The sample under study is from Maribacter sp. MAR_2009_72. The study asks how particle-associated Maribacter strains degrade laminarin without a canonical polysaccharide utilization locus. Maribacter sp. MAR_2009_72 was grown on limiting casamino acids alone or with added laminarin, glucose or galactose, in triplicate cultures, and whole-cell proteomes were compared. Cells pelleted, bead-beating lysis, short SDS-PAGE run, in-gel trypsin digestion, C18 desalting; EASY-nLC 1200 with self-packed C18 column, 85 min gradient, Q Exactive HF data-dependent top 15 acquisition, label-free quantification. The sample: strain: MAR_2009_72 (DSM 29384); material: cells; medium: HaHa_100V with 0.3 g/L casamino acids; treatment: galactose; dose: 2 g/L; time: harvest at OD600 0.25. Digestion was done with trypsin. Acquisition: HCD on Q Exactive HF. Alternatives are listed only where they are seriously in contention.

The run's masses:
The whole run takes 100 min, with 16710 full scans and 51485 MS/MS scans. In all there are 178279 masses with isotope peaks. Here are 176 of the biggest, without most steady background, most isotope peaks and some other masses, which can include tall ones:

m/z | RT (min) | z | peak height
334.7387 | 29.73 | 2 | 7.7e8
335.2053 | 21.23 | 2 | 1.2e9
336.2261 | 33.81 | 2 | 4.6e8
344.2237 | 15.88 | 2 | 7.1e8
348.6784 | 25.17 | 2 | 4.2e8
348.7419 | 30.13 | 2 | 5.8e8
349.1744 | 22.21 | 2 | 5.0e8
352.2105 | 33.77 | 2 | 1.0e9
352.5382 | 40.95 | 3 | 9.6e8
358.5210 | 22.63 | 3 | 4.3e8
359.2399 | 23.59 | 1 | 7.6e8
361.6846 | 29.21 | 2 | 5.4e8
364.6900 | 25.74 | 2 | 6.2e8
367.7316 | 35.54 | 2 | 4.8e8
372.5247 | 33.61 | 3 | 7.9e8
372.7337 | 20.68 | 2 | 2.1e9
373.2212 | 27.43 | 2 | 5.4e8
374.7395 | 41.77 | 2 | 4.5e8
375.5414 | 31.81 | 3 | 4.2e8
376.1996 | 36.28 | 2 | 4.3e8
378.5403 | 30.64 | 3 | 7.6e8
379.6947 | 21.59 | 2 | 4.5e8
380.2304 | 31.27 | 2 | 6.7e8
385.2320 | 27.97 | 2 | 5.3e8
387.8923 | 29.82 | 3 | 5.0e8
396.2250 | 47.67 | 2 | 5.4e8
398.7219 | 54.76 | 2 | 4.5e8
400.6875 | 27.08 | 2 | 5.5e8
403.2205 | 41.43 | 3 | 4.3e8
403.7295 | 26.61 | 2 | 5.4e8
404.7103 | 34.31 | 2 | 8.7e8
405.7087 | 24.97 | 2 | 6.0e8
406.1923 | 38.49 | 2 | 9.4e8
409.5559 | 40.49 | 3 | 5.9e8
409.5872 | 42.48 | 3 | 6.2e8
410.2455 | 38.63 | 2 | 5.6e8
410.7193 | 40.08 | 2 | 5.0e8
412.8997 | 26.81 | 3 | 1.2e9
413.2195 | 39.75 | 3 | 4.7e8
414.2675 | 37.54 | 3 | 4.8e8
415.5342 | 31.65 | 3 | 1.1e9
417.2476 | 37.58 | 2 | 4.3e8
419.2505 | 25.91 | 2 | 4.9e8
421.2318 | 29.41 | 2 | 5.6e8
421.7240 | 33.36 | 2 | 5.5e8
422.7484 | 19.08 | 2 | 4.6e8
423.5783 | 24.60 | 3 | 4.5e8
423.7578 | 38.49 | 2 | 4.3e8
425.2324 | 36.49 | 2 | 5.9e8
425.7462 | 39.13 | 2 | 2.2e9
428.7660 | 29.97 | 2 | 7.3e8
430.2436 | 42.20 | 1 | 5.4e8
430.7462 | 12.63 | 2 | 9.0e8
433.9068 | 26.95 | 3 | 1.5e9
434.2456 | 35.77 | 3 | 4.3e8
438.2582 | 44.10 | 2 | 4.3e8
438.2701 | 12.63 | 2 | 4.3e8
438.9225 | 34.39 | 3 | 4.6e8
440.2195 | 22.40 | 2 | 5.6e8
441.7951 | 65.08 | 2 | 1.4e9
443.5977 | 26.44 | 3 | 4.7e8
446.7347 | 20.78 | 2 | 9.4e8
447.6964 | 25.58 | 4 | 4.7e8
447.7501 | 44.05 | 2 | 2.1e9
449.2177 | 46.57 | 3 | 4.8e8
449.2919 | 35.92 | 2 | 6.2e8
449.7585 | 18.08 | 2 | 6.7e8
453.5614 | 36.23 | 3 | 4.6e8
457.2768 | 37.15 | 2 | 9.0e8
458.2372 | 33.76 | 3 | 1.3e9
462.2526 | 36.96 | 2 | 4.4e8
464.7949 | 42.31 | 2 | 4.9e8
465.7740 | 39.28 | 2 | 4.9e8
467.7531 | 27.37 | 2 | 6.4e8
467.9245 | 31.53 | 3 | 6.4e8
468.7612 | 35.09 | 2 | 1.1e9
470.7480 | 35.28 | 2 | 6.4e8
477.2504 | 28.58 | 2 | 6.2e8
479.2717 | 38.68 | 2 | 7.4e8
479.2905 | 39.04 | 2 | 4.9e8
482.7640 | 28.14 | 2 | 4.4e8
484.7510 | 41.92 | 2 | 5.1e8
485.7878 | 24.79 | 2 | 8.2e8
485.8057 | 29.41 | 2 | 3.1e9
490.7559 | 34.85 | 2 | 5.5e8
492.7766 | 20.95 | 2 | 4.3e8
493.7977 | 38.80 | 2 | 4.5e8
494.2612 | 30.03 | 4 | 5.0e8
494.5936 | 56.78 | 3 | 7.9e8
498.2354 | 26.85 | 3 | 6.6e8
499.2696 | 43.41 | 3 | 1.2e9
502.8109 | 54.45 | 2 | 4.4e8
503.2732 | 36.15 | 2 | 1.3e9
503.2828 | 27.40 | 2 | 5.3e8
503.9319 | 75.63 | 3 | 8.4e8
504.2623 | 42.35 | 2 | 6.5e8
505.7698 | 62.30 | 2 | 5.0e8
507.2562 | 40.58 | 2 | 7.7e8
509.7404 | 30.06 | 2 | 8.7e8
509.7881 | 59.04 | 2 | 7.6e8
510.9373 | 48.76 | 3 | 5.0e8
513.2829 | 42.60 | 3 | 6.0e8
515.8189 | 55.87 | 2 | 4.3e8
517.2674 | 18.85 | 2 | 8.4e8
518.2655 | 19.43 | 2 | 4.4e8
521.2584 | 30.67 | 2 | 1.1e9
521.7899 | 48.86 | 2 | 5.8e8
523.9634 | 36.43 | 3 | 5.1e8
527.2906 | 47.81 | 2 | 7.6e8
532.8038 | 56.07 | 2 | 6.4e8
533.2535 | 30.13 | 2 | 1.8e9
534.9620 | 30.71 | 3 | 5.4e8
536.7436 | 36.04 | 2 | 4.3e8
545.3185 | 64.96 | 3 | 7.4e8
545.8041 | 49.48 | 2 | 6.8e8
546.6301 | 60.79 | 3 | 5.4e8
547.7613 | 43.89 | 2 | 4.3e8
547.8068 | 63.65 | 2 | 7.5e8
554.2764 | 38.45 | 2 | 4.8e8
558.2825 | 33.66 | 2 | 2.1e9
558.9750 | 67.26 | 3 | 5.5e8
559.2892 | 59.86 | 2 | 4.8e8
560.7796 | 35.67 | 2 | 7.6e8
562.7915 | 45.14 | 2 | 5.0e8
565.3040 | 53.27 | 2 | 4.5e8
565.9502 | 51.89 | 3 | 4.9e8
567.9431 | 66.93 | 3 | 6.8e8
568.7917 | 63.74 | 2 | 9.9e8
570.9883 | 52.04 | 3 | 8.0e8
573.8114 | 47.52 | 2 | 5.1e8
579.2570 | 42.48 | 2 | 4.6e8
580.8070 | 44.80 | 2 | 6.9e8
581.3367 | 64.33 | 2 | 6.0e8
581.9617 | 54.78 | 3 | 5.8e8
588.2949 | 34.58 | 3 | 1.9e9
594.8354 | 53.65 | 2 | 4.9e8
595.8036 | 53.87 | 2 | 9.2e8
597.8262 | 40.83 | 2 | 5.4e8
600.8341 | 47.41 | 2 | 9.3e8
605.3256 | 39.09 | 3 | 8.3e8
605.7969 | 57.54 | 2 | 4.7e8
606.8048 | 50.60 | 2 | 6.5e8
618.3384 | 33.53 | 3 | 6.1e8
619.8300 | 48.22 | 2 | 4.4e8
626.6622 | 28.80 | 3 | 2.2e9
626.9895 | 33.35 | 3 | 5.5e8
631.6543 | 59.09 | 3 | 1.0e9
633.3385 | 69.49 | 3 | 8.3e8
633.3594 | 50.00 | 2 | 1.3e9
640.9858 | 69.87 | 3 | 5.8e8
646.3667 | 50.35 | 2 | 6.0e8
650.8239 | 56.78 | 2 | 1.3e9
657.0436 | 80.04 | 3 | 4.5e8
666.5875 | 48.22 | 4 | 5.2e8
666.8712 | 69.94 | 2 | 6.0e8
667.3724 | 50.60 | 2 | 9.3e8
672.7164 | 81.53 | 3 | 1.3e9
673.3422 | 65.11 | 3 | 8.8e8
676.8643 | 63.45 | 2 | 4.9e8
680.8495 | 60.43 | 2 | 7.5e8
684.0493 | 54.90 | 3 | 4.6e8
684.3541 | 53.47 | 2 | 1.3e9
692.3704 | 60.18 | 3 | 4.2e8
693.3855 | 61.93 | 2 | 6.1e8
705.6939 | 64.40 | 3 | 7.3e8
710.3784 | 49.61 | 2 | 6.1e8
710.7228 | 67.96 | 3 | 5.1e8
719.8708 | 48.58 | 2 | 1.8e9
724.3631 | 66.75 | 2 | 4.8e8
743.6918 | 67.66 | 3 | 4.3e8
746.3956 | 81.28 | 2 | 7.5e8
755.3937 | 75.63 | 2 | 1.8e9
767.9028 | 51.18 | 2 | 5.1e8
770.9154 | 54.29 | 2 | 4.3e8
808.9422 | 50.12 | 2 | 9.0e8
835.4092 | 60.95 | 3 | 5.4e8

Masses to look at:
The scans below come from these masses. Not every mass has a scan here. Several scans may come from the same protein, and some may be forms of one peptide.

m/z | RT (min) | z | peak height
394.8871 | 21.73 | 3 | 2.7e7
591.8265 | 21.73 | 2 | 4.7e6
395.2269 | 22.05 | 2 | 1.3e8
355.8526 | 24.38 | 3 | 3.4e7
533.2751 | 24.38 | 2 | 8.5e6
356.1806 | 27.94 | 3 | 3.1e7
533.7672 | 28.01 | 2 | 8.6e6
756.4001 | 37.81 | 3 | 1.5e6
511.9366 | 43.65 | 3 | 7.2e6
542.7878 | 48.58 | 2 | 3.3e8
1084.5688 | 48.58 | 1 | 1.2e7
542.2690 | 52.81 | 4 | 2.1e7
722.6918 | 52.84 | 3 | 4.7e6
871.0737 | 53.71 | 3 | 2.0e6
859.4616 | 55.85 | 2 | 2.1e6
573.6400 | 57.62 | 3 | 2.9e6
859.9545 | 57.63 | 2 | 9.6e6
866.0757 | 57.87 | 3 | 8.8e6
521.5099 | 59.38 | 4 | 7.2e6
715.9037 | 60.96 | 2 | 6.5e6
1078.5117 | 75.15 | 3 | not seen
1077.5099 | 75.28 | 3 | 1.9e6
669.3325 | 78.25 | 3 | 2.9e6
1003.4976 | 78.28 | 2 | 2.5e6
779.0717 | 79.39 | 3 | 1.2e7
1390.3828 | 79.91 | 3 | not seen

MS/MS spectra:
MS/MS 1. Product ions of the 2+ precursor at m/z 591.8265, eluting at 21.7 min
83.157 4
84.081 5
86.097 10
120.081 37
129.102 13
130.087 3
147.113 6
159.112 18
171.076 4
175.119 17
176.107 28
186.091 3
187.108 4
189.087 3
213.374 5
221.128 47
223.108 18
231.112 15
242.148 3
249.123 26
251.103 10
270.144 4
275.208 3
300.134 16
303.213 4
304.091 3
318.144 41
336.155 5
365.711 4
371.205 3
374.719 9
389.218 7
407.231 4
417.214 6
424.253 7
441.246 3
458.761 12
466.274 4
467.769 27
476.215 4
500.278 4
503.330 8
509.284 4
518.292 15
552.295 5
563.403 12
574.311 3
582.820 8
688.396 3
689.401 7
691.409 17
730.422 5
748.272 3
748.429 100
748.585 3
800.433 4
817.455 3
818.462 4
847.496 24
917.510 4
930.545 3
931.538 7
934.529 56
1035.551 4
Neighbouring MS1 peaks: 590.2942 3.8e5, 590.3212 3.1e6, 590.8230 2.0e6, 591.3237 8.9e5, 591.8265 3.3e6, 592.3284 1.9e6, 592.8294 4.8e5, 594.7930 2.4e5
Match: FTSVGTSSIKR (almost certain)
Assignments:
- y7, 748.429
- y9, 934.529
- a2, 221.128
- b3-H2O, 318.144
- imm. F, 120.081
- y9 2+, 467.769
- b2, 249.123
- y8, 847.496
- internal-SV-CO, 159.112
- y1, 175.119
- y6, 691.409
- b2-H2O, 231.112
- y10 2+, 518.292
- y9-H2O 2+, 458.761
- imm. L/I, 86.097
- y7 2+, 374.719
- y4, 503.330
- p-H2O 2+, 582.820
- y8 2+, 424.253
- b4-H2O, 417.214
- b3, 336.155
- imm. K-NH3, 84.081
- y7-H2O, 730.422
- y9-NH3, 917.510
- y2, 303.213
- y10-H2O 2+, 509.284
- y7-H2O 2+, 365.711
- internal-SV, 187.108
- internal-TS-H2O, 171.076
- internal-TS, 189.087

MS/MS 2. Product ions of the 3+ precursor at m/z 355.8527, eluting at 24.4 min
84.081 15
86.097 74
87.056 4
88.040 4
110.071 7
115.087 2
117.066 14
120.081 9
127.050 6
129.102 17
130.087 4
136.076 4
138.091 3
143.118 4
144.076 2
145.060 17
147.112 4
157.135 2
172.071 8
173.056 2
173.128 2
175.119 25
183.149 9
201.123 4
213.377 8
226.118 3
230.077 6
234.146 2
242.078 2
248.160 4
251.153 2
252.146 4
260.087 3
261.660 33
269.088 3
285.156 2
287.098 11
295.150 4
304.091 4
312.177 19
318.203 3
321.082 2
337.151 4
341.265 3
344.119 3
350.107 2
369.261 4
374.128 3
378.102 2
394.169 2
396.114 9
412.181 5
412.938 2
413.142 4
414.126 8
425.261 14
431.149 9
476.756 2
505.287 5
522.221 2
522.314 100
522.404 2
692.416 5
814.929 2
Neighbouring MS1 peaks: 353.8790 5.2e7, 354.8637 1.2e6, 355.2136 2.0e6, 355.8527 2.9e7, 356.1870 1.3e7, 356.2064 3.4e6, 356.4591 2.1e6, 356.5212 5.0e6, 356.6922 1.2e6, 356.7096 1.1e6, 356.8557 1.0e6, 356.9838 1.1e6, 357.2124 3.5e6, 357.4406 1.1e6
Match: SGDNGLPIHR (almost certain)
Assignments:
- y4, 522.314
- imm. L/I, 86.097
- y4 2+, 261.660
- y1, 175.119
- y2, 312.177
- b2, 145.060
- a2, 117.066
- y3, 425.261
- internal-GDN, 287.098
- b5, 431.149
- internal-NG, 172.071
- b5-NH3, 414.126
- imm. H, 110.071
- b2-H2O, 127.050
- internal-DN, 230.077
- y4-NH3, 505.287
- y6, 692.416
- y2-NH3, 295.150
- imm. D, 88.040
- b5-H2O, 413.142
- imm. N, 87.056
- internal-GDNG, 344.119
- b3, 260.087
- b4, 374.128
- y5 2+, 318.203
- internal-NGL, 285.156
- b3-H2O, 242.078
- internal-NG-CO, 144.076
- internal-GD, 173.056

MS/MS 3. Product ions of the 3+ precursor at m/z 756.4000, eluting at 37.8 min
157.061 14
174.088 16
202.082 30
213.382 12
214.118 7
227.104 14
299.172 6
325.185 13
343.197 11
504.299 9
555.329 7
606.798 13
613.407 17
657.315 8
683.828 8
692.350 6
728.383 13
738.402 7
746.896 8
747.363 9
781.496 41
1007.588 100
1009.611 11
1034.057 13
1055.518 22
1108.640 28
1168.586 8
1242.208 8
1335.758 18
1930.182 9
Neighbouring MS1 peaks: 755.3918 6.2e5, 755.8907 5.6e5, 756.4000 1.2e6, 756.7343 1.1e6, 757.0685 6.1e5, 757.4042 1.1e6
Match: NSSNTETVVNITPEPAPQIKK (highly likely)
Assignments:
- y9, 1007.588
- y7, 781.496
- b2, 202.082
- y10, 1108.640
- y12, 1335.758
- y5, 613.407
- a2, 174.088
- internal-PE, 227.104
- y9 2+, 504.299
- internal-VN, 214.118

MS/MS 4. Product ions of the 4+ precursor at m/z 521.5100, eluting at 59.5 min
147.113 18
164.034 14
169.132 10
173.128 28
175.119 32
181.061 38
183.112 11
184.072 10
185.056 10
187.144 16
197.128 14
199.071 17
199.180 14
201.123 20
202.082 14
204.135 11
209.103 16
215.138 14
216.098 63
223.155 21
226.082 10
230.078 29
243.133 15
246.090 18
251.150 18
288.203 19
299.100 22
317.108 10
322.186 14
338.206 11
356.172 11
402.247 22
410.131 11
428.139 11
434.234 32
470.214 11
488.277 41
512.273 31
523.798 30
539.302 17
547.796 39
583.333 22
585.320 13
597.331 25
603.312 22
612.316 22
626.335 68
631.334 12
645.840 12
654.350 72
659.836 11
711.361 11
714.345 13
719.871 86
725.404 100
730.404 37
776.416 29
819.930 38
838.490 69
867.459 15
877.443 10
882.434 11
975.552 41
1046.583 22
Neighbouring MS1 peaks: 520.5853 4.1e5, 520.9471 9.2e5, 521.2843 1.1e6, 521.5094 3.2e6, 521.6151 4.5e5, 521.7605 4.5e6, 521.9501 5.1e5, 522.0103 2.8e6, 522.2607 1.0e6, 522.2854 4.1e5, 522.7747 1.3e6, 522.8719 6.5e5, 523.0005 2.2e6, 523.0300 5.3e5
Match: SQNDSLMNFAHIVSHNLR (almost certain)
Assignments:
- y6, 725.404
- y12 2+, 719.871
- y11 2+, 654.350
- y7, 838.490
- y5, 626.335
- b2, 216.098
- y8, 975.552
- y8 2+, 488.277
- y14 2+, 819.930
- y1, 175.119
- y9 2+, 523.798
- internal-ND, 230.078
- y13 2+, 776.416
- internal-SL-CO, 173.128
- y10 2+, 597.331
- y3, 402.247
- y9, 1046.583
- internal-NDS-H2O, 299.100
- internal-HI-CO, 223.155
- internal-SL, 201.123
- y2, 288.203
- internal-HI, 251.150
- internal-MN, 246.090
- y4, 539.302
- b2-NH3, 199.071
- internal-AH, 209.103
- internal-AHI, 322.186
- internal-ND-CO, 202.082
- y11-NH3 2+, 645.840
- y12-NH3 2+, 711.361
- internal-FAH, 356.172
- b4-NH3, 428.139
- internal-NFAH, 470.214
- internal-SL-H2O, 183.112
- y15 2+, 877.443
- internal-NDS, 317.108

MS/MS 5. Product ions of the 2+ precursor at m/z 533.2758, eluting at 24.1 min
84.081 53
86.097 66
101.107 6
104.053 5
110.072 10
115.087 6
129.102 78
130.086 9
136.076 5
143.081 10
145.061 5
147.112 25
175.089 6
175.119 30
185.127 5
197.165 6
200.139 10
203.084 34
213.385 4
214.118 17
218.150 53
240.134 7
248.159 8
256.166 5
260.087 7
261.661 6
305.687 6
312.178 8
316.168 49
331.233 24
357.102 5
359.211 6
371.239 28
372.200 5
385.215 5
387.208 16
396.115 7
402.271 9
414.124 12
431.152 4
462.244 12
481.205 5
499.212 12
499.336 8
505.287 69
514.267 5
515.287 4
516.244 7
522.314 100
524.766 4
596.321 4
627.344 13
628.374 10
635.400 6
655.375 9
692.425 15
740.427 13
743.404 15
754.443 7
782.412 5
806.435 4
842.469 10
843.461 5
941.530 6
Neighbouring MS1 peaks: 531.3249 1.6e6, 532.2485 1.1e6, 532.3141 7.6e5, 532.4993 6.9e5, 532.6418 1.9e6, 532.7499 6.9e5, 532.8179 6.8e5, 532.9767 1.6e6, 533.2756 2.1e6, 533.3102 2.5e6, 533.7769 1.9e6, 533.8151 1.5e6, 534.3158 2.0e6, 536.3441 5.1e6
Same neutral mass as scan 2, at another charge and at about the same time. Shared peaks include that scan's b2, b3, b5, y1, y2, y4 and y6.
Match: SGDNGLPIHR (almost certain)
Assignments:
- y4, 522.314
- y4-NH3, 505.287
- imm. L/I, 86.097
- y1, 175.119
- y6, 692.425
- b5-NH3, 414.124
- imm. H, 110.072
- y2, 312.178
- b3, 260.087
- y5, 635.400
- b2, 145.061
- b4-NH3, 357.102
- p-NH3 2+, 524.766
- b5, 431.152

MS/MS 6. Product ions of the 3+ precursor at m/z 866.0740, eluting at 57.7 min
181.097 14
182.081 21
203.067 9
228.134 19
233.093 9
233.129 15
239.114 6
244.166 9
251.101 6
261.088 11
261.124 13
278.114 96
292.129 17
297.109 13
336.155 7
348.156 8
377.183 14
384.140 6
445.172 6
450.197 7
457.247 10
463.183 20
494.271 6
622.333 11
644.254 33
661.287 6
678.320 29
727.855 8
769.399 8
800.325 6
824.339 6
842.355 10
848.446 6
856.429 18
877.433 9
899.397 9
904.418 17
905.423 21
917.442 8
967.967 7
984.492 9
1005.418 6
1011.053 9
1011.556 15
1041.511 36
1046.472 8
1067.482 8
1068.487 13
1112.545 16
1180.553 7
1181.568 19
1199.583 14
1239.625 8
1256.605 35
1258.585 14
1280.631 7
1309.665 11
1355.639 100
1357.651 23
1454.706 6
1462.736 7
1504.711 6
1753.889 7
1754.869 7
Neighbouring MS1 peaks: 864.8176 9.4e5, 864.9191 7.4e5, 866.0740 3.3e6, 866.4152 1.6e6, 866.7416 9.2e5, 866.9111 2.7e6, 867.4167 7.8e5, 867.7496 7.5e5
Match: YQNNMNKLDKDLLYPTPYSDY picked at isotope +1 (highly likely)
Assignments:
- y5, 644.254
- y1, 182.081
- b2, 292.129
- y2, 297.109
- y7, 842.355
- b14 2+, 877.433
- b15-NH3 2+, 917.442
- b16-NH3 2+, 967.967
- y8, 1005.418
- y7-H2O, 824.339
- y3, 384.140

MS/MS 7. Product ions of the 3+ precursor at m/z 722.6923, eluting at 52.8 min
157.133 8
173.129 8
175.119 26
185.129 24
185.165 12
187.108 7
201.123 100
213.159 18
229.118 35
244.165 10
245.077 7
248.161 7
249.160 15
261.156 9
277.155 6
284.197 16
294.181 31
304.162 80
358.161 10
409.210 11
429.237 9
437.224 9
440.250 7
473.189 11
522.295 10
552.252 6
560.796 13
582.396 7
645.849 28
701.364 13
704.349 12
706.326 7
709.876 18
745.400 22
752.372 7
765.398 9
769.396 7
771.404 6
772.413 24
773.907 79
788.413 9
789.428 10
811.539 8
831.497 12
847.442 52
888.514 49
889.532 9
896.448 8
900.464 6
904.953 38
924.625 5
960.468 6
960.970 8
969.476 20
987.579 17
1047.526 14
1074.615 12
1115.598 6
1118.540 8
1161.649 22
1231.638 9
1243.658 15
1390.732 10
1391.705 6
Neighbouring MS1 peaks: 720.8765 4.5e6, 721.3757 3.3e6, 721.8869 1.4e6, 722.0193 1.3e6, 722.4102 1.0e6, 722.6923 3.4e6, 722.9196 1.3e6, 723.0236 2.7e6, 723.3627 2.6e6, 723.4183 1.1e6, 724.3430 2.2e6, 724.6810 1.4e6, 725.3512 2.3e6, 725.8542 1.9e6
Match: DLEDFGAQGITIHPRPDER (almost certain)
Assignments:
- a2, 201.123
- y2, 304.162
- y14 2+, 773.907
- y15 2+, 847.442
- y16 2+, 904.953
- b2, 229.118
- y11 2+, 645.849
- y1, 175.119
- y13 2+, 745.400
- y17 2+, 969.476
- y12 2+, 709.876
- y12-NH3 2+, 701.364
- y9 2+, 560.796
- b4, 473.189
- b3, 358.161
- y14-NH3 2+, 765.398
- y16-NH3 2+, 896.448
- y17-NH3 2+, 960.970
- internal-ED, 245.077
- y6, 769.396
- y6-NH3, 752.372
- y17-H2O 2+, 960.468

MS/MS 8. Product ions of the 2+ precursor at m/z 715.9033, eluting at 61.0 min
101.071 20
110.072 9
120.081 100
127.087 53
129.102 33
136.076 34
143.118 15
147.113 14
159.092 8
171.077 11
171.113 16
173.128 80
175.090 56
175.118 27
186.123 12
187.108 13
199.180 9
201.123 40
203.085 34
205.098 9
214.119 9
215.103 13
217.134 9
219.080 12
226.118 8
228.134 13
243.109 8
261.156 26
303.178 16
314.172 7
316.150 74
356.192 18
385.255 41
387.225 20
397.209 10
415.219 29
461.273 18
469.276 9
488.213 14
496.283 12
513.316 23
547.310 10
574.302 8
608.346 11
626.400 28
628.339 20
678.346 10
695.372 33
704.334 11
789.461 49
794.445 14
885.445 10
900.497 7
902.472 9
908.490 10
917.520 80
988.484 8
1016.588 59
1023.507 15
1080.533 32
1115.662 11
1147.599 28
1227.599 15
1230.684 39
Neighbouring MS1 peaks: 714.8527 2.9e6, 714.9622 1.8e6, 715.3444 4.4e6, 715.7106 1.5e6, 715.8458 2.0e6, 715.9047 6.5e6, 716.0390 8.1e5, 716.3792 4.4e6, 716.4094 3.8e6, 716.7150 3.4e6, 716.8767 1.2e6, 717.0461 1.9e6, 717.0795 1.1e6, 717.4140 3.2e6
Match: TVDVVQYIQPLR (highly likely) or TVDVVQYLQPLR (less likely)
From: HipA-like kinase domain-containing protein (SAMN05192545_1835, A0ABY0UH79, Maribacter dokdonensis)
Assignments (first sequence):
- a2, 173.128
- y7, 917.520
- b3, 316.150
- y8, 1016.588
- y6, 789.461
- y3, 385.255
- b2, 201.123
- y10, 1230.684
- imm. Y, 136.076
- b4, 415.219
- y5, 626.400
- y1, 175.118
- y4, 513.316
- imm. Q, 101.071
- a4, 387.225
- internal-VD, 215.103
- internal-VD-CO, 187.108
- internal-VQ, 228.134
- y9, 1115.662
- b4-H2O, 397.209
- internal-QP, 226.118
- internal-VDV, 314.172

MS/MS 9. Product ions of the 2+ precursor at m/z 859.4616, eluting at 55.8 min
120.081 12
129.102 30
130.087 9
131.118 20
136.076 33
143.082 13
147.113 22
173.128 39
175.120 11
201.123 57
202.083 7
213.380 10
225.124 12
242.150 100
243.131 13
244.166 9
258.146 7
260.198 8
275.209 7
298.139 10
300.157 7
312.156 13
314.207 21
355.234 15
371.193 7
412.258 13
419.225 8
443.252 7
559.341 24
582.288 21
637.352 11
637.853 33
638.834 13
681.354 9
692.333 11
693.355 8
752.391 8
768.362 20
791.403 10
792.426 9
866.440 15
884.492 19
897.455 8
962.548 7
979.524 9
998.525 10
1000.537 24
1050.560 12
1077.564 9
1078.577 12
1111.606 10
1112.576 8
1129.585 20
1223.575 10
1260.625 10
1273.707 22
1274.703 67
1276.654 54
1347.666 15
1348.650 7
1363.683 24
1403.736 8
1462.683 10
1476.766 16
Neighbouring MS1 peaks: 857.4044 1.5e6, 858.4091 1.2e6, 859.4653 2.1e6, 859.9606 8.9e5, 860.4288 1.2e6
Match: LQISPEAINAVYTNGK (almost certain)
Assignments:
- b2, 242.150
- y12, 1276.654
- imm. Y, 136.076
- y1-H2O, 129.102
- y13, 1363.683
- y1, 147.113
- y5, 582.288
- y14, 1476.766
- b3, 355.234
- y8, 866.440
- y12 2+, 638.834
- y10, 1050.560
- b2-NH3, 225.124
- internal-PEA, 298.139
- y1-NH3, 130.087
- y9, 979.524
- y6, 681.354
- y7, 752.391
- y4, 419.225

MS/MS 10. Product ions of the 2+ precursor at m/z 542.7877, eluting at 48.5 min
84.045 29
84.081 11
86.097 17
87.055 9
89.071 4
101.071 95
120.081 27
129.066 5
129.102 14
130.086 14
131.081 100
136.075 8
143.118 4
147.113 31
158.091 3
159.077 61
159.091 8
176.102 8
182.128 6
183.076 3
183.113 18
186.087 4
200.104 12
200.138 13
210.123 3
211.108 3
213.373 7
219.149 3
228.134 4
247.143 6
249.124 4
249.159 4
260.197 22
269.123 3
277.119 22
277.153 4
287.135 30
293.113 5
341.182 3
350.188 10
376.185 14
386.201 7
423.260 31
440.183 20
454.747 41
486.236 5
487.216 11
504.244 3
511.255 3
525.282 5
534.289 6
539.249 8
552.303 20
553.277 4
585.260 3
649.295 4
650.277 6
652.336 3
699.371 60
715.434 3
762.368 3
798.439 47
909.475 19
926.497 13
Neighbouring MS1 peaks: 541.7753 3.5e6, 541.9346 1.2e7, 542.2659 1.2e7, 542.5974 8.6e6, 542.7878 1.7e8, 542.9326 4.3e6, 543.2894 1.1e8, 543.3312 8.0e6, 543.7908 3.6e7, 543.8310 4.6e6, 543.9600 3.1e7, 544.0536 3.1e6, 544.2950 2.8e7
Match: SAQVFEYLK (almost certain)
Assignments:
- a2, 131.081
- imm. Q, 101.071
- b2, 159.077
- y5, 699.371
- y6, 798.439
- y7-H2O 2+, 454.747
- y1, 147.113
- y3, 423.260
- b3, 287.135
- imm. E-H2O, 84.045
- imm. F, 120.081
- y2, 260.197
- internal-FE, 277.119
- internal-FEY, 440.183
- y4, 552.303
- y7-NH3, 909.475
- imm. L/I, 86.097
- y1-NH3, 130.086
- y1-H2O, 129.102
- internal-VFE, 376.185
- internal-QV-CO, 200.138
- y7, 926.497
- internal-AQ, 200.104
- imm. K-NH3, 84.081
- y5 2+, 350.188
- internal-VFEY, 539.249
- imm. Y, 136.075
- b4, 386.201
- y4-H2O, 534.289
- internal-VF, 247.143
- internal-EY, 293.113
- internal-YL-CO, 249.159
- internal-FE-CO, 249.124
- internal-QV, 228.134
- internal-YL, 277.153
- y5-H2O 2+, 341.182
- internal-VF-CO, 219.149
- internal-QVFE, 504.244
- b3-H2O, 269.123

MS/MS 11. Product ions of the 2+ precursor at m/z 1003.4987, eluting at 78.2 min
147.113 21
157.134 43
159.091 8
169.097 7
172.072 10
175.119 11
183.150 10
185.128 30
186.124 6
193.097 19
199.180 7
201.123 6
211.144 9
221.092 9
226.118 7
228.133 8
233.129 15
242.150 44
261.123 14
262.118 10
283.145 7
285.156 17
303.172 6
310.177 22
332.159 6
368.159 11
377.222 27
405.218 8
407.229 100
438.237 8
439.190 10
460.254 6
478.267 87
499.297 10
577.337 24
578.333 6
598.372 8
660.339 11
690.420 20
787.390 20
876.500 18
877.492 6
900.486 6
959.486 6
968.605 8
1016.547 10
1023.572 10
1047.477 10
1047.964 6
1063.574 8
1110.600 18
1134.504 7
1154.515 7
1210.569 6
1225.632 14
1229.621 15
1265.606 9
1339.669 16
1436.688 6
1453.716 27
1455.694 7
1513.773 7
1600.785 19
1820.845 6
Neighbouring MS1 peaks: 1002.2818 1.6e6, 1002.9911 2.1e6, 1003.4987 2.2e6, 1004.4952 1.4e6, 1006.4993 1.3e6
Match: AIGYFNNDSFWLVAPYK picked at isotope +1 (almost certain)
Assignments:
- y3, 407.229
- y4, 478.267
- b3, 242.150
- a2, 157.134
- b2, 185.128
- y12, 1453.716
- a4, 377.222
- y5, 577.337
- y2, 310.177
- y1, 147.113
- y6, 690.420
- internal-GY-CO, 193.097
- y13, 1600.785
- y9, 1110.600
- y7, 876.500
- y11, 1339.669
- internal-PY-CO, 233.129
- internal-PY, 261.123
- y10, 1225.632
- internal-GYF, 368.159
- y8, 1023.572
- internal-FN, 262.118
- internal-GY, 221.092
- imm. W, 159.091
- b4, 405.218
- internal-AP, 169.097
- internal-APY, 332.159
- y12-NH3, 1436.688
- y4-H2O, 460.254

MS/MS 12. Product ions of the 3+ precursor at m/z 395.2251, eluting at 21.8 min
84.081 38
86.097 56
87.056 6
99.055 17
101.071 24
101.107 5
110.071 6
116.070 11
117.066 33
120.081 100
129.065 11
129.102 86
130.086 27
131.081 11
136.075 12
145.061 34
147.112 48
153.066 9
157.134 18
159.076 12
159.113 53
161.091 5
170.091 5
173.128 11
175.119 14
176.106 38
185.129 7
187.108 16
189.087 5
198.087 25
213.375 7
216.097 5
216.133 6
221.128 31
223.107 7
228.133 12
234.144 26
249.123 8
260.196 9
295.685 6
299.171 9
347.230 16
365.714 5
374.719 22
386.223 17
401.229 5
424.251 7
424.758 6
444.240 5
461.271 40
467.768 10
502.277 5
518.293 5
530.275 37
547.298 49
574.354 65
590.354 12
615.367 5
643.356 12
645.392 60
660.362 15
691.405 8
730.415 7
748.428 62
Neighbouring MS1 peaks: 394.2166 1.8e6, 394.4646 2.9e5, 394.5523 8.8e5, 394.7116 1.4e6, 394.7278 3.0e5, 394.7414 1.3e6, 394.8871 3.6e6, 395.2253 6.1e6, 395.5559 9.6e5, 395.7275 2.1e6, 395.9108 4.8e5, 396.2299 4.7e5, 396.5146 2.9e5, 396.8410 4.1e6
Match: FTSVGTSSIKR picked at isotope +1 (highly likely)
Assignments:
- imm. F, 120.081
- y7, 748.428
- imm. L/I, 86.097
- imm. K-NH3, 84.081
- a2, 221.128
- y7 2+, 374.719
- y1, 175.119
- y5, 590.354
- y9 2+, 467.768
- b2, 249.123
- y6, 691.405
- y8 2+, 424.251
- y7-H2O, 730.415
- y5 2+, 295.685
- y7-H2O 2+, 365.714
- y10 2+, 518.293
- imm. K, 101.107

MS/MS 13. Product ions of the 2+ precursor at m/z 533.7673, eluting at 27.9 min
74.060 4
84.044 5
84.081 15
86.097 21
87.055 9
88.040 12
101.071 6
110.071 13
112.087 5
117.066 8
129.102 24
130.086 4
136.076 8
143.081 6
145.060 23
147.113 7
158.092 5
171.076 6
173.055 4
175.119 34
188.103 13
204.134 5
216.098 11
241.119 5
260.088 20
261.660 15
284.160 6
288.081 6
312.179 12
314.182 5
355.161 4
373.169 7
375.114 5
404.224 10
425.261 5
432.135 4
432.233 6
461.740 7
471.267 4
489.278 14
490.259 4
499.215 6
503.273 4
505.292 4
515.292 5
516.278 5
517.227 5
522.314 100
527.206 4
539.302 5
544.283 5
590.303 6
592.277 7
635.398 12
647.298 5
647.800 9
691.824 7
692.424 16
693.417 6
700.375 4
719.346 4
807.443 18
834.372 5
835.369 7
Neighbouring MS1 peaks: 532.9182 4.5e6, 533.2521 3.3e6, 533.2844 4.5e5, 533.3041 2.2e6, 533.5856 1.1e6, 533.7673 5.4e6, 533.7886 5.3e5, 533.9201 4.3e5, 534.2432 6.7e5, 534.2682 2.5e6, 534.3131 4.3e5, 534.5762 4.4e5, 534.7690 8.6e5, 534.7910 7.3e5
Against scan 5, the neutral mass is about 0.98 Da heavier. Recurring here: scan 5's b2, b3, y1, y2, y4, y5 and y6. Moved by the same mass: scan 5's b5 to 432.135.
Match: SGDN[Deamidated]GLPIHR (almost certain)
Assignments:
- y4, 522.314
- y1, 175.119
- b2, 145.060
- imm. L/I, 86.097
- b3, 260.088
- y7, 807.443
- y6, 692.424
- imm. H, 110.071
- y2, 312.179
- imm. D, 88.040
- y5, 635.398
- y7 2+, 404.224
- a2, 117.066
- y8 2+, 461.740
- internal-GDN[Deamidated], 288.081
- imm. R-NH3, 112.087
- y3, 425.261
- y1-NH3, 158.092
- b4, 375.114
- y4-NH3, 505.292
- internal-GD, 173.055
- b6-H2O, 527.206
- b5, 432.135

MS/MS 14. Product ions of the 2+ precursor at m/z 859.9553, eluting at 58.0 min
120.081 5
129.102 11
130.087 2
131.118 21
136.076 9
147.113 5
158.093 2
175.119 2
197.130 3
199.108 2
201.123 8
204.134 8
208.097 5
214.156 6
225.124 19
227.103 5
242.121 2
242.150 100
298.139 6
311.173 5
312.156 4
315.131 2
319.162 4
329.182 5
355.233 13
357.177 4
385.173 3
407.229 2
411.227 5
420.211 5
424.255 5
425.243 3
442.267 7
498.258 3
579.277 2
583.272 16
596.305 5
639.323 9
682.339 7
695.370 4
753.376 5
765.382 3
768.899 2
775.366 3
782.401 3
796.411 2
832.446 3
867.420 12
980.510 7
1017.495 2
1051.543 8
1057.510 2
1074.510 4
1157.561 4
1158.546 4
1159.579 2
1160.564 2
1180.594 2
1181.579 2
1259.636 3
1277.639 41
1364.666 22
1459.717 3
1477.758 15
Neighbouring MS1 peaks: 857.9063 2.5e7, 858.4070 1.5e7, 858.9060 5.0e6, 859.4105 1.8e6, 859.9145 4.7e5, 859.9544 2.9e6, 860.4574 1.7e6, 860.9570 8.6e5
Compared with scan 9, this peptide measures about 0.99 Da heavier. Recurring here: that scan's b2, b3 and y1. Shifted by that mass: that scan's y4 to 420.211, y5 to 583.272, y6 to 682.339, y7 to 753.376, y8 to 867.420.
Match: LQISPEAINAVYTN[Deamidated]GK (almost certain)
Assignments:
- b2, 242.150
- y12, 1277.639
- y13, 1364.666
- b2-NH3, 225.124
- y5, 583.272
- y14, 1477.758
- b3, 355.233
- y8, 867.420
- y1-H2O, 129.102
- y12 2+, 639.323
- imm. Y, 136.076
- y10, 1051.543
- internal-IS, 201.123
- y2, 204.134
- y9, 980.510
- b4, 442.267
- y6, 682.339
- a2, 214.156
- internal-PEA, 298.139
- y4, 420.211
- y1, 147.113
- y7, 753.376
- internal-PE, 227.103
- internal-PEAINA, 596.305
- internal-QIS, 329.182
- internal-PEAI, 411.227
- internal-QIS-H2O, 311.173
- b4-H2O, 424.255
- y3, 319.162
- b4-NH3, 425.243
- y12-H2O, 1259.636
- internal-SPEA, 385.173
- y1-NH3, 130.087
- internal-PE-CO, 199.108
- y11, 1180.594

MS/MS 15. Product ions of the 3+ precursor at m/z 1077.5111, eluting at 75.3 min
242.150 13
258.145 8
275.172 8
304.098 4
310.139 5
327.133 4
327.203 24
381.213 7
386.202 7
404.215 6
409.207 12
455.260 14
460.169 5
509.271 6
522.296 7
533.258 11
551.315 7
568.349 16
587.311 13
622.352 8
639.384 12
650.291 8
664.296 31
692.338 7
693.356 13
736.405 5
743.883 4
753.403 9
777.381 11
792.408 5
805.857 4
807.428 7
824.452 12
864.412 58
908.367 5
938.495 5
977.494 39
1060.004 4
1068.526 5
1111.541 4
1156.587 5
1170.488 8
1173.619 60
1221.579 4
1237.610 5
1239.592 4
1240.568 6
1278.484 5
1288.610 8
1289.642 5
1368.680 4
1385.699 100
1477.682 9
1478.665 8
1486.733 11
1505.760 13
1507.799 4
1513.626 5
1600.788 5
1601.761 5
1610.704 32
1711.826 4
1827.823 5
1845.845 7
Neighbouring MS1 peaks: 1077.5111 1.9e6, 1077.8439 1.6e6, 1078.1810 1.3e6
Match: NVLQLANANSTEMDENTPDPVISIMEEQK (almost certain)
Assignments:
- y12, 1385.699
- y10, 1173.619
- y7, 864.412
- y8, 977.494
- y5, 664.296
- b3, 327.203
- b5, 568.349
- b4, 455.260
- internal-LQ, 242.150
- y12 2+, 693.356
- y10 2+, 587.311
- b8, 824.452
- internal-PDPV, 409.207
- b6, 639.384
- y6, 777.381
- y13, 1486.733
- y4, 533.258
- y2-NH3, 258.145
- y2, 275.172
- b6-NH3, 622.352
- b17, 1845.845
- internal-PDPVI, 522.296
- b5-NH3, 551.315
- y3-H2O, 386.202
- b8-NH3, 807.428
- y3, 404.215
- internal-PDP, 310.139
- b17-H2O, 1827.823
- y14, 1600.788
- b12-H2O, 1237.610
- y10-NH3, 1156.587
- b7-NH3, 736.405
- internal-DENT, 460.169
- b9, 938.495
- y15-H2O, 1711.826
- b13-H2O, 1368.680
- y13 2+, 743.883

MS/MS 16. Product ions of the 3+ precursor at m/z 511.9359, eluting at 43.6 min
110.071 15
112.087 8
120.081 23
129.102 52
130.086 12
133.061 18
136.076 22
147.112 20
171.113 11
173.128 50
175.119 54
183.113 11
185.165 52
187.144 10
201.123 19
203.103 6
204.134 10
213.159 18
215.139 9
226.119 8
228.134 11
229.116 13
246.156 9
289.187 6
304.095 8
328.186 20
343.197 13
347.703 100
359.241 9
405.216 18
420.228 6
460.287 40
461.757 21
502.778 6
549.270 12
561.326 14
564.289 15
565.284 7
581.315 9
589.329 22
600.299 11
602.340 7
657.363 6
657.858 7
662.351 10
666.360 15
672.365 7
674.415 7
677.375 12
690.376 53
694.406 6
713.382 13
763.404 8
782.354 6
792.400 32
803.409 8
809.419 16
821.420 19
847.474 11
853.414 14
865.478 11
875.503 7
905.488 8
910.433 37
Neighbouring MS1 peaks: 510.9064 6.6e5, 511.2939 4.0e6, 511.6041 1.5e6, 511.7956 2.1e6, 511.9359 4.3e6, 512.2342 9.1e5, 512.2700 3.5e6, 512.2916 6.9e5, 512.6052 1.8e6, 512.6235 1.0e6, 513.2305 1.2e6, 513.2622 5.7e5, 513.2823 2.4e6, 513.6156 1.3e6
Match: IDKNELMTETLAR (almost certain)
From: Uncharacterized protein (CJ263_10865, A0A223V5H9, Maribacter cobaltidurans)
Assignments:
- y1, 175.119
- y6, 690.376
- y4, 460.287
- y5, 589.329
- a2, 201.123
- y7, 821.420
- b2, 229.116
- b6, 713.382
- b5, 600.299
- y3, 359.241
- y2, 246.156
- y7-H2O, 803.409
- imm. R-NH3, 112.087
- y6-H2O, 672.365

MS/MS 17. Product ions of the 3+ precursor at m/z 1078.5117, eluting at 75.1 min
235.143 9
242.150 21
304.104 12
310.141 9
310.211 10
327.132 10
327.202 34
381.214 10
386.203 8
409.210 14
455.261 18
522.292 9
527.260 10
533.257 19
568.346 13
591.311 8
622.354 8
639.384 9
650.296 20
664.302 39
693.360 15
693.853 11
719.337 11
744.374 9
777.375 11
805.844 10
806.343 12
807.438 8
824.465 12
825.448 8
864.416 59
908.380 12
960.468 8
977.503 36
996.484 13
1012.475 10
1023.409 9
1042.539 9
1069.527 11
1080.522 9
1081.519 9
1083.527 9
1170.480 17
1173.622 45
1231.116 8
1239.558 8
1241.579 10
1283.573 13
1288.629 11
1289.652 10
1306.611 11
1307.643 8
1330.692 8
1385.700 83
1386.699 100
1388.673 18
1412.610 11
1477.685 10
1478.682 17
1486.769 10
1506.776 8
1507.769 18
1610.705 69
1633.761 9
Match: NVLQLANANSTEMDENTPDPVISIMEEQK picked at isotope +3 (more likely than not) or NVLQLAN[Deamidated]ANSTEMDENTPDPVISIMEEQK picked at isotope +2 (less likely) or NVLQLANANSTEMDEN[Deamidated]TPDPVISIMEEQK picked at isotope +2 (less likely) or NVLQLANAN[Deamidated]STEMDENTPDPVISIMEEQK picked at isotope +2 (less likely)
Assignments (first sequence):
- y12 isotope, 1386.699
- y12, 1385.700
- y7, 864.416
- y10, 1173.622
- y5, 664.302
- y8, 977.503
- b3, 327.202
- internal-LQ, 242.150
- y4, 533.257
- b4, 455.261
- y12 2+, 693.360
- internal-PDPV, 409.210
- b5, 568.346
- b8, 824.465
- y6, 777.375
- y13, 1486.769
- internal-PVI, 310.211
- internal-PDPVI, 522.292
- b6, 639.384
- internal-PDP, 310.141
- b8-NH3, 807.438
- y3-H2O, 386.203
- y22 2+, 1239.558
- y8-NH3, 960.468
- b6-NH3, 622.354

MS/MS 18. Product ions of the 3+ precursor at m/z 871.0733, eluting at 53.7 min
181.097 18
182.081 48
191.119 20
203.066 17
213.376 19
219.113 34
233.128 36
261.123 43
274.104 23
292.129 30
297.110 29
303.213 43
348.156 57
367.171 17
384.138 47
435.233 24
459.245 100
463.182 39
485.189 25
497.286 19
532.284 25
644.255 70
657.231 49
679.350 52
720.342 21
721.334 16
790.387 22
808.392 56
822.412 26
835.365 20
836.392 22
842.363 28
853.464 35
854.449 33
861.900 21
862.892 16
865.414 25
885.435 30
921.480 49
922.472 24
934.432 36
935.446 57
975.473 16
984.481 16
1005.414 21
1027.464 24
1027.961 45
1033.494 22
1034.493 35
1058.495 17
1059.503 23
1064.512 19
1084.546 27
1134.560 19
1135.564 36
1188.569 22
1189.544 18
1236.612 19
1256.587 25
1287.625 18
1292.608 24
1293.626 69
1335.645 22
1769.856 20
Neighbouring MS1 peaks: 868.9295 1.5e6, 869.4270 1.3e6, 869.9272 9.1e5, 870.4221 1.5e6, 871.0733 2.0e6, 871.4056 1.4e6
Match: YQNNM[Oxidation]NKLDKDLLYPTPYSDY (highly likely)
Assignments:
- y5, 644.255
- y1, 182.081
- y3, 384.138
- b2, 292.129
- b14 2+, 885.435
- y2, 297.110
- y7, 842.363
- p-NH3 3+, 865.414
- y8, 1005.414
- b14, 1769.856
- b16-H2O 2+, 975.473
- b16 2+, 984.481

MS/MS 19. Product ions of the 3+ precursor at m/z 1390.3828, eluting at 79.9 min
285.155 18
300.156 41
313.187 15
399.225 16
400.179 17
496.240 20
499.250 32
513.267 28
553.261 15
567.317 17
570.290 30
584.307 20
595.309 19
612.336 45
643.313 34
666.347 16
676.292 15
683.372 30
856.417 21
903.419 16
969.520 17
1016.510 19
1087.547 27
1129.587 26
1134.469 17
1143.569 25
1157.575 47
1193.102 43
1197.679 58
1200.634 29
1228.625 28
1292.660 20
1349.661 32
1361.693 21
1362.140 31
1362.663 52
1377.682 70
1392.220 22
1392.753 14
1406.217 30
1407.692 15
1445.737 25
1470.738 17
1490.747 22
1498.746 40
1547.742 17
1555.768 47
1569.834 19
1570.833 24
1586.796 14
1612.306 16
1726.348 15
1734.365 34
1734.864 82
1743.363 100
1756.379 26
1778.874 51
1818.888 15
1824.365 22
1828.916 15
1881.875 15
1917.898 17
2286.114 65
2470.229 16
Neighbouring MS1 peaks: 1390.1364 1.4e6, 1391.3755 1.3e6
Match: unidentified

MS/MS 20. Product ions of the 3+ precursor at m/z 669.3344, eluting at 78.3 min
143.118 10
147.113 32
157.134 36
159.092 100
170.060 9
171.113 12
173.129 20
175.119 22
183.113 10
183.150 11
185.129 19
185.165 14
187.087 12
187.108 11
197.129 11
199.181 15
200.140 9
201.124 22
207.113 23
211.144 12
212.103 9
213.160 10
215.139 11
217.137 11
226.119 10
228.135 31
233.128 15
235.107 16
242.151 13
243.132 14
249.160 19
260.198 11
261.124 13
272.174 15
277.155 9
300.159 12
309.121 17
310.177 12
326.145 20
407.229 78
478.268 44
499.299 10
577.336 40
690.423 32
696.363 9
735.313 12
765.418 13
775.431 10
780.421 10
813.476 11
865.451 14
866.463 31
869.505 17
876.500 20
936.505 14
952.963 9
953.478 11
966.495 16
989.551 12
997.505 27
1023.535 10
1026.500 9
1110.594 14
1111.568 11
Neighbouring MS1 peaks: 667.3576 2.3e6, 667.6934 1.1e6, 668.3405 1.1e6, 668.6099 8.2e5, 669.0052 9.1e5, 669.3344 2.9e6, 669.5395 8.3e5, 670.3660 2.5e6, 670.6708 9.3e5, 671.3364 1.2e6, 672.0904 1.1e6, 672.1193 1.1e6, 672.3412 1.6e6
Match: AIGYFNNDSFWLVAPYK picked at isotope +1 (highly likely)
Assignments:
- imm. W, 159.092
- y3, 407.229
- y4, 478.268
- y5, 577.336
- a2, 157.134
- y1, 147.113
- y6, 690.423
- y7, 876.500
- b2, 185.129
- y9, 1110.594
- b3, 242.151
- y2, 310.177

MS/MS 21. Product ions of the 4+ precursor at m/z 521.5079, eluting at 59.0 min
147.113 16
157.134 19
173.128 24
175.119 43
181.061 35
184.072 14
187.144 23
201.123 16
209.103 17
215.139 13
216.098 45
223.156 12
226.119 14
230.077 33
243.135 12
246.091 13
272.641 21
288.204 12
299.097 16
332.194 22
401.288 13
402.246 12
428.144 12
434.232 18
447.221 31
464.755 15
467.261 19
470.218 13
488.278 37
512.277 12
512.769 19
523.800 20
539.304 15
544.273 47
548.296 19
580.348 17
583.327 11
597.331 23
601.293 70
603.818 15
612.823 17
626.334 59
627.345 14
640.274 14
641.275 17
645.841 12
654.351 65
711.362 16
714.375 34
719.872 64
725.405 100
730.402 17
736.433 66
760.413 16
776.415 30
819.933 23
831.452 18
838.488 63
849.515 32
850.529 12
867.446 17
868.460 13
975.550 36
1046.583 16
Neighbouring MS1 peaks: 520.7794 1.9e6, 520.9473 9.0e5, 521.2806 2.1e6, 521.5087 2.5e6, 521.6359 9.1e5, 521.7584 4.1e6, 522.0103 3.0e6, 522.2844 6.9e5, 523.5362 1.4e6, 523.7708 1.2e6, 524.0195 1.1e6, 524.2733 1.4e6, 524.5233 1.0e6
Same precursor as scan 4. The peaks in common include that scan's y8 2+, y9, y9 2+, y10 2+, y11 2+, y12 2+, y13 2+ and y14 2+.
Match: SQNDSLMNFAHIVSHNLR (almost certain)
Assignments:
- y6, 725.405
- y11 2+, 654.351
- y12 2+, 719.872
- y7, 838.488
- y5, 626.334
- b2, 216.098
- y1, 175.119
- y8 2+, 488.278
- y8, 975.550
- internal-ND, 230.077
- y13 2+, 776.415
- internal-SL-CO, 173.128
- y10 2+, 597.331
- y14 2+, 819.933
- y9 2+, 523.800
- internal-AH, 209.103
- internal-SL, 201.123
- y9, 1046.583
- y12-NH3 2+, 711.362
- y4, 539.304
- internal-MN, 246.091
- internal-NFAH, 470.218
- b4-NH3, 428.144
- y2, 288.204
- y11-NH3 2+, 645.841
- y3, 402.246

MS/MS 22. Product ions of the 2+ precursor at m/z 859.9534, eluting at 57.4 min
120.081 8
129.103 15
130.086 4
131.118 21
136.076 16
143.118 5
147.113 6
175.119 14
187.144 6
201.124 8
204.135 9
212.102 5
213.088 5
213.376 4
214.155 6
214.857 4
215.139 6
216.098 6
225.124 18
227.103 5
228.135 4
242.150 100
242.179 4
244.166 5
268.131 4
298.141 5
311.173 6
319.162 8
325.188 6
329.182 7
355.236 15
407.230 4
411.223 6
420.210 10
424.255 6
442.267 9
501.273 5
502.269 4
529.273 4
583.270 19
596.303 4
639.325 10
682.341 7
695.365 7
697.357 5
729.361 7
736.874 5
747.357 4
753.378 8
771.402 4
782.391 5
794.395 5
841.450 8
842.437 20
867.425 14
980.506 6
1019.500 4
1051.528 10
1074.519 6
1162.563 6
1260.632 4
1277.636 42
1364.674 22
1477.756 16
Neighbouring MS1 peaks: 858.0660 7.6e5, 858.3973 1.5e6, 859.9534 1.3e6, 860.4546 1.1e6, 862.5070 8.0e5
Same precursor as scan 14. Shared peaks include scan 14's y6, y7, y8, y9, y12, y12 2+, y13 and y14.
Match: LQISPEAINAVYTN[Deamidated]GK (almost certain)
Assignments:
- b2, 242.150
- y12, 1277.636
- y13, 1364.674
- y5, 583.270
- b2-NH3, 225.124
- imm. Y, 136.076
- y14, 1477.756
- b3, 355.236
- y1-H2O, 129.103
- y8, 867.425
- y4, 420.210
- y12 2+, 639.325
- y2, 204.135
- b4, 442.267
- internal-IS, 201.124
- y7, 753.378
- y3, 319.162
- y6, 682.341
- internal-QIS, 329.182
- y1, 147.113
- b4-H2O, 424.255
- a2, 214.155
- internal-PEAI, 411.223
- y9, 980.506
- internal-QIS-H2O, 311.173
- internal-PE, 227.103
- internal-PEA, 298.141
- internal-PEAINA, 596.303
- y1-NH3, 130.086
- internal-IN, 228.135

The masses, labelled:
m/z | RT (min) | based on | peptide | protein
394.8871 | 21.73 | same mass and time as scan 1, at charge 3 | FTSVGTSSIKR | -
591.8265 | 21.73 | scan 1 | FTSVGTSSIKR | -
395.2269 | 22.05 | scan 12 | FTSVGTSSIKR picked at isotope +1 | -
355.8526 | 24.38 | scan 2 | SGDNGLPIHR | -
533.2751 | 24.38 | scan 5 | SGDNGLPIHR | -
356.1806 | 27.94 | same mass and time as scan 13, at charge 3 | SGDN[Deamidated]GLPIHR | -
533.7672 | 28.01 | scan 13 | SGDN[Deamidated]GLPIHR | -
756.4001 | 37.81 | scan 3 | NSSNTETVVNITPEPAPQIKK | -
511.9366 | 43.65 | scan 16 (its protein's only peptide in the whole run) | IDKNELMTETLAR | Uncharacterized protein (A0A223V5H9) (rests on one peptide)
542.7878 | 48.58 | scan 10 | SAQVFEYLK | -
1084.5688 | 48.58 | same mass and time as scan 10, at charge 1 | SAQVFEYLK | -
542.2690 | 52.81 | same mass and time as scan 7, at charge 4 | DLEDFGAQGITIHPRPDER | -
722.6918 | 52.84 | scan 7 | DLEDFGAQGITIHPRPDER | -
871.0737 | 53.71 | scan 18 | YQNNM[Oxidation]NKLDKDLLYPTPYSDY | -
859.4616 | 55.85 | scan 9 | LQISPEAINAVYTNGK | -
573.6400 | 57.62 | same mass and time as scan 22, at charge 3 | LQISPEAINAVYTN[Deamidated]GK | -
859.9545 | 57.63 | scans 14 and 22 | LQISPEAINAVYTN[Deamidated]GK | -
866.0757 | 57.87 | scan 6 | YQNNMNKLDKDLLYPTPYSDY picked at isotope +1 | -
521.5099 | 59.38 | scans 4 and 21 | SQNDSLMNFAHIVSHNLR | -
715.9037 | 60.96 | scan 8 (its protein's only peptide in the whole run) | TVDVVQYIQPLR | HipA-like kinase domain-containing protein (A0ABY0UH79) (rests on one peptide)
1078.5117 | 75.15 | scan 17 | NVLQLANANSTEMDENTPDPVISIMEEQK picked at isotope +3 (uncertain) | -
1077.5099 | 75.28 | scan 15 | NVLQLANANSTEMDENTPDPVISIMEEQK | -
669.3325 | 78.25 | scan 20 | AIGYFNNDSFWLVAPYK picked at isotope +1 | -
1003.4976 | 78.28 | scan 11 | AIGYFNNDSFWLVAPYK picked at isotope +1 | -
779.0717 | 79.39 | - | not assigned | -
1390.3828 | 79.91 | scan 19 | not assigned | -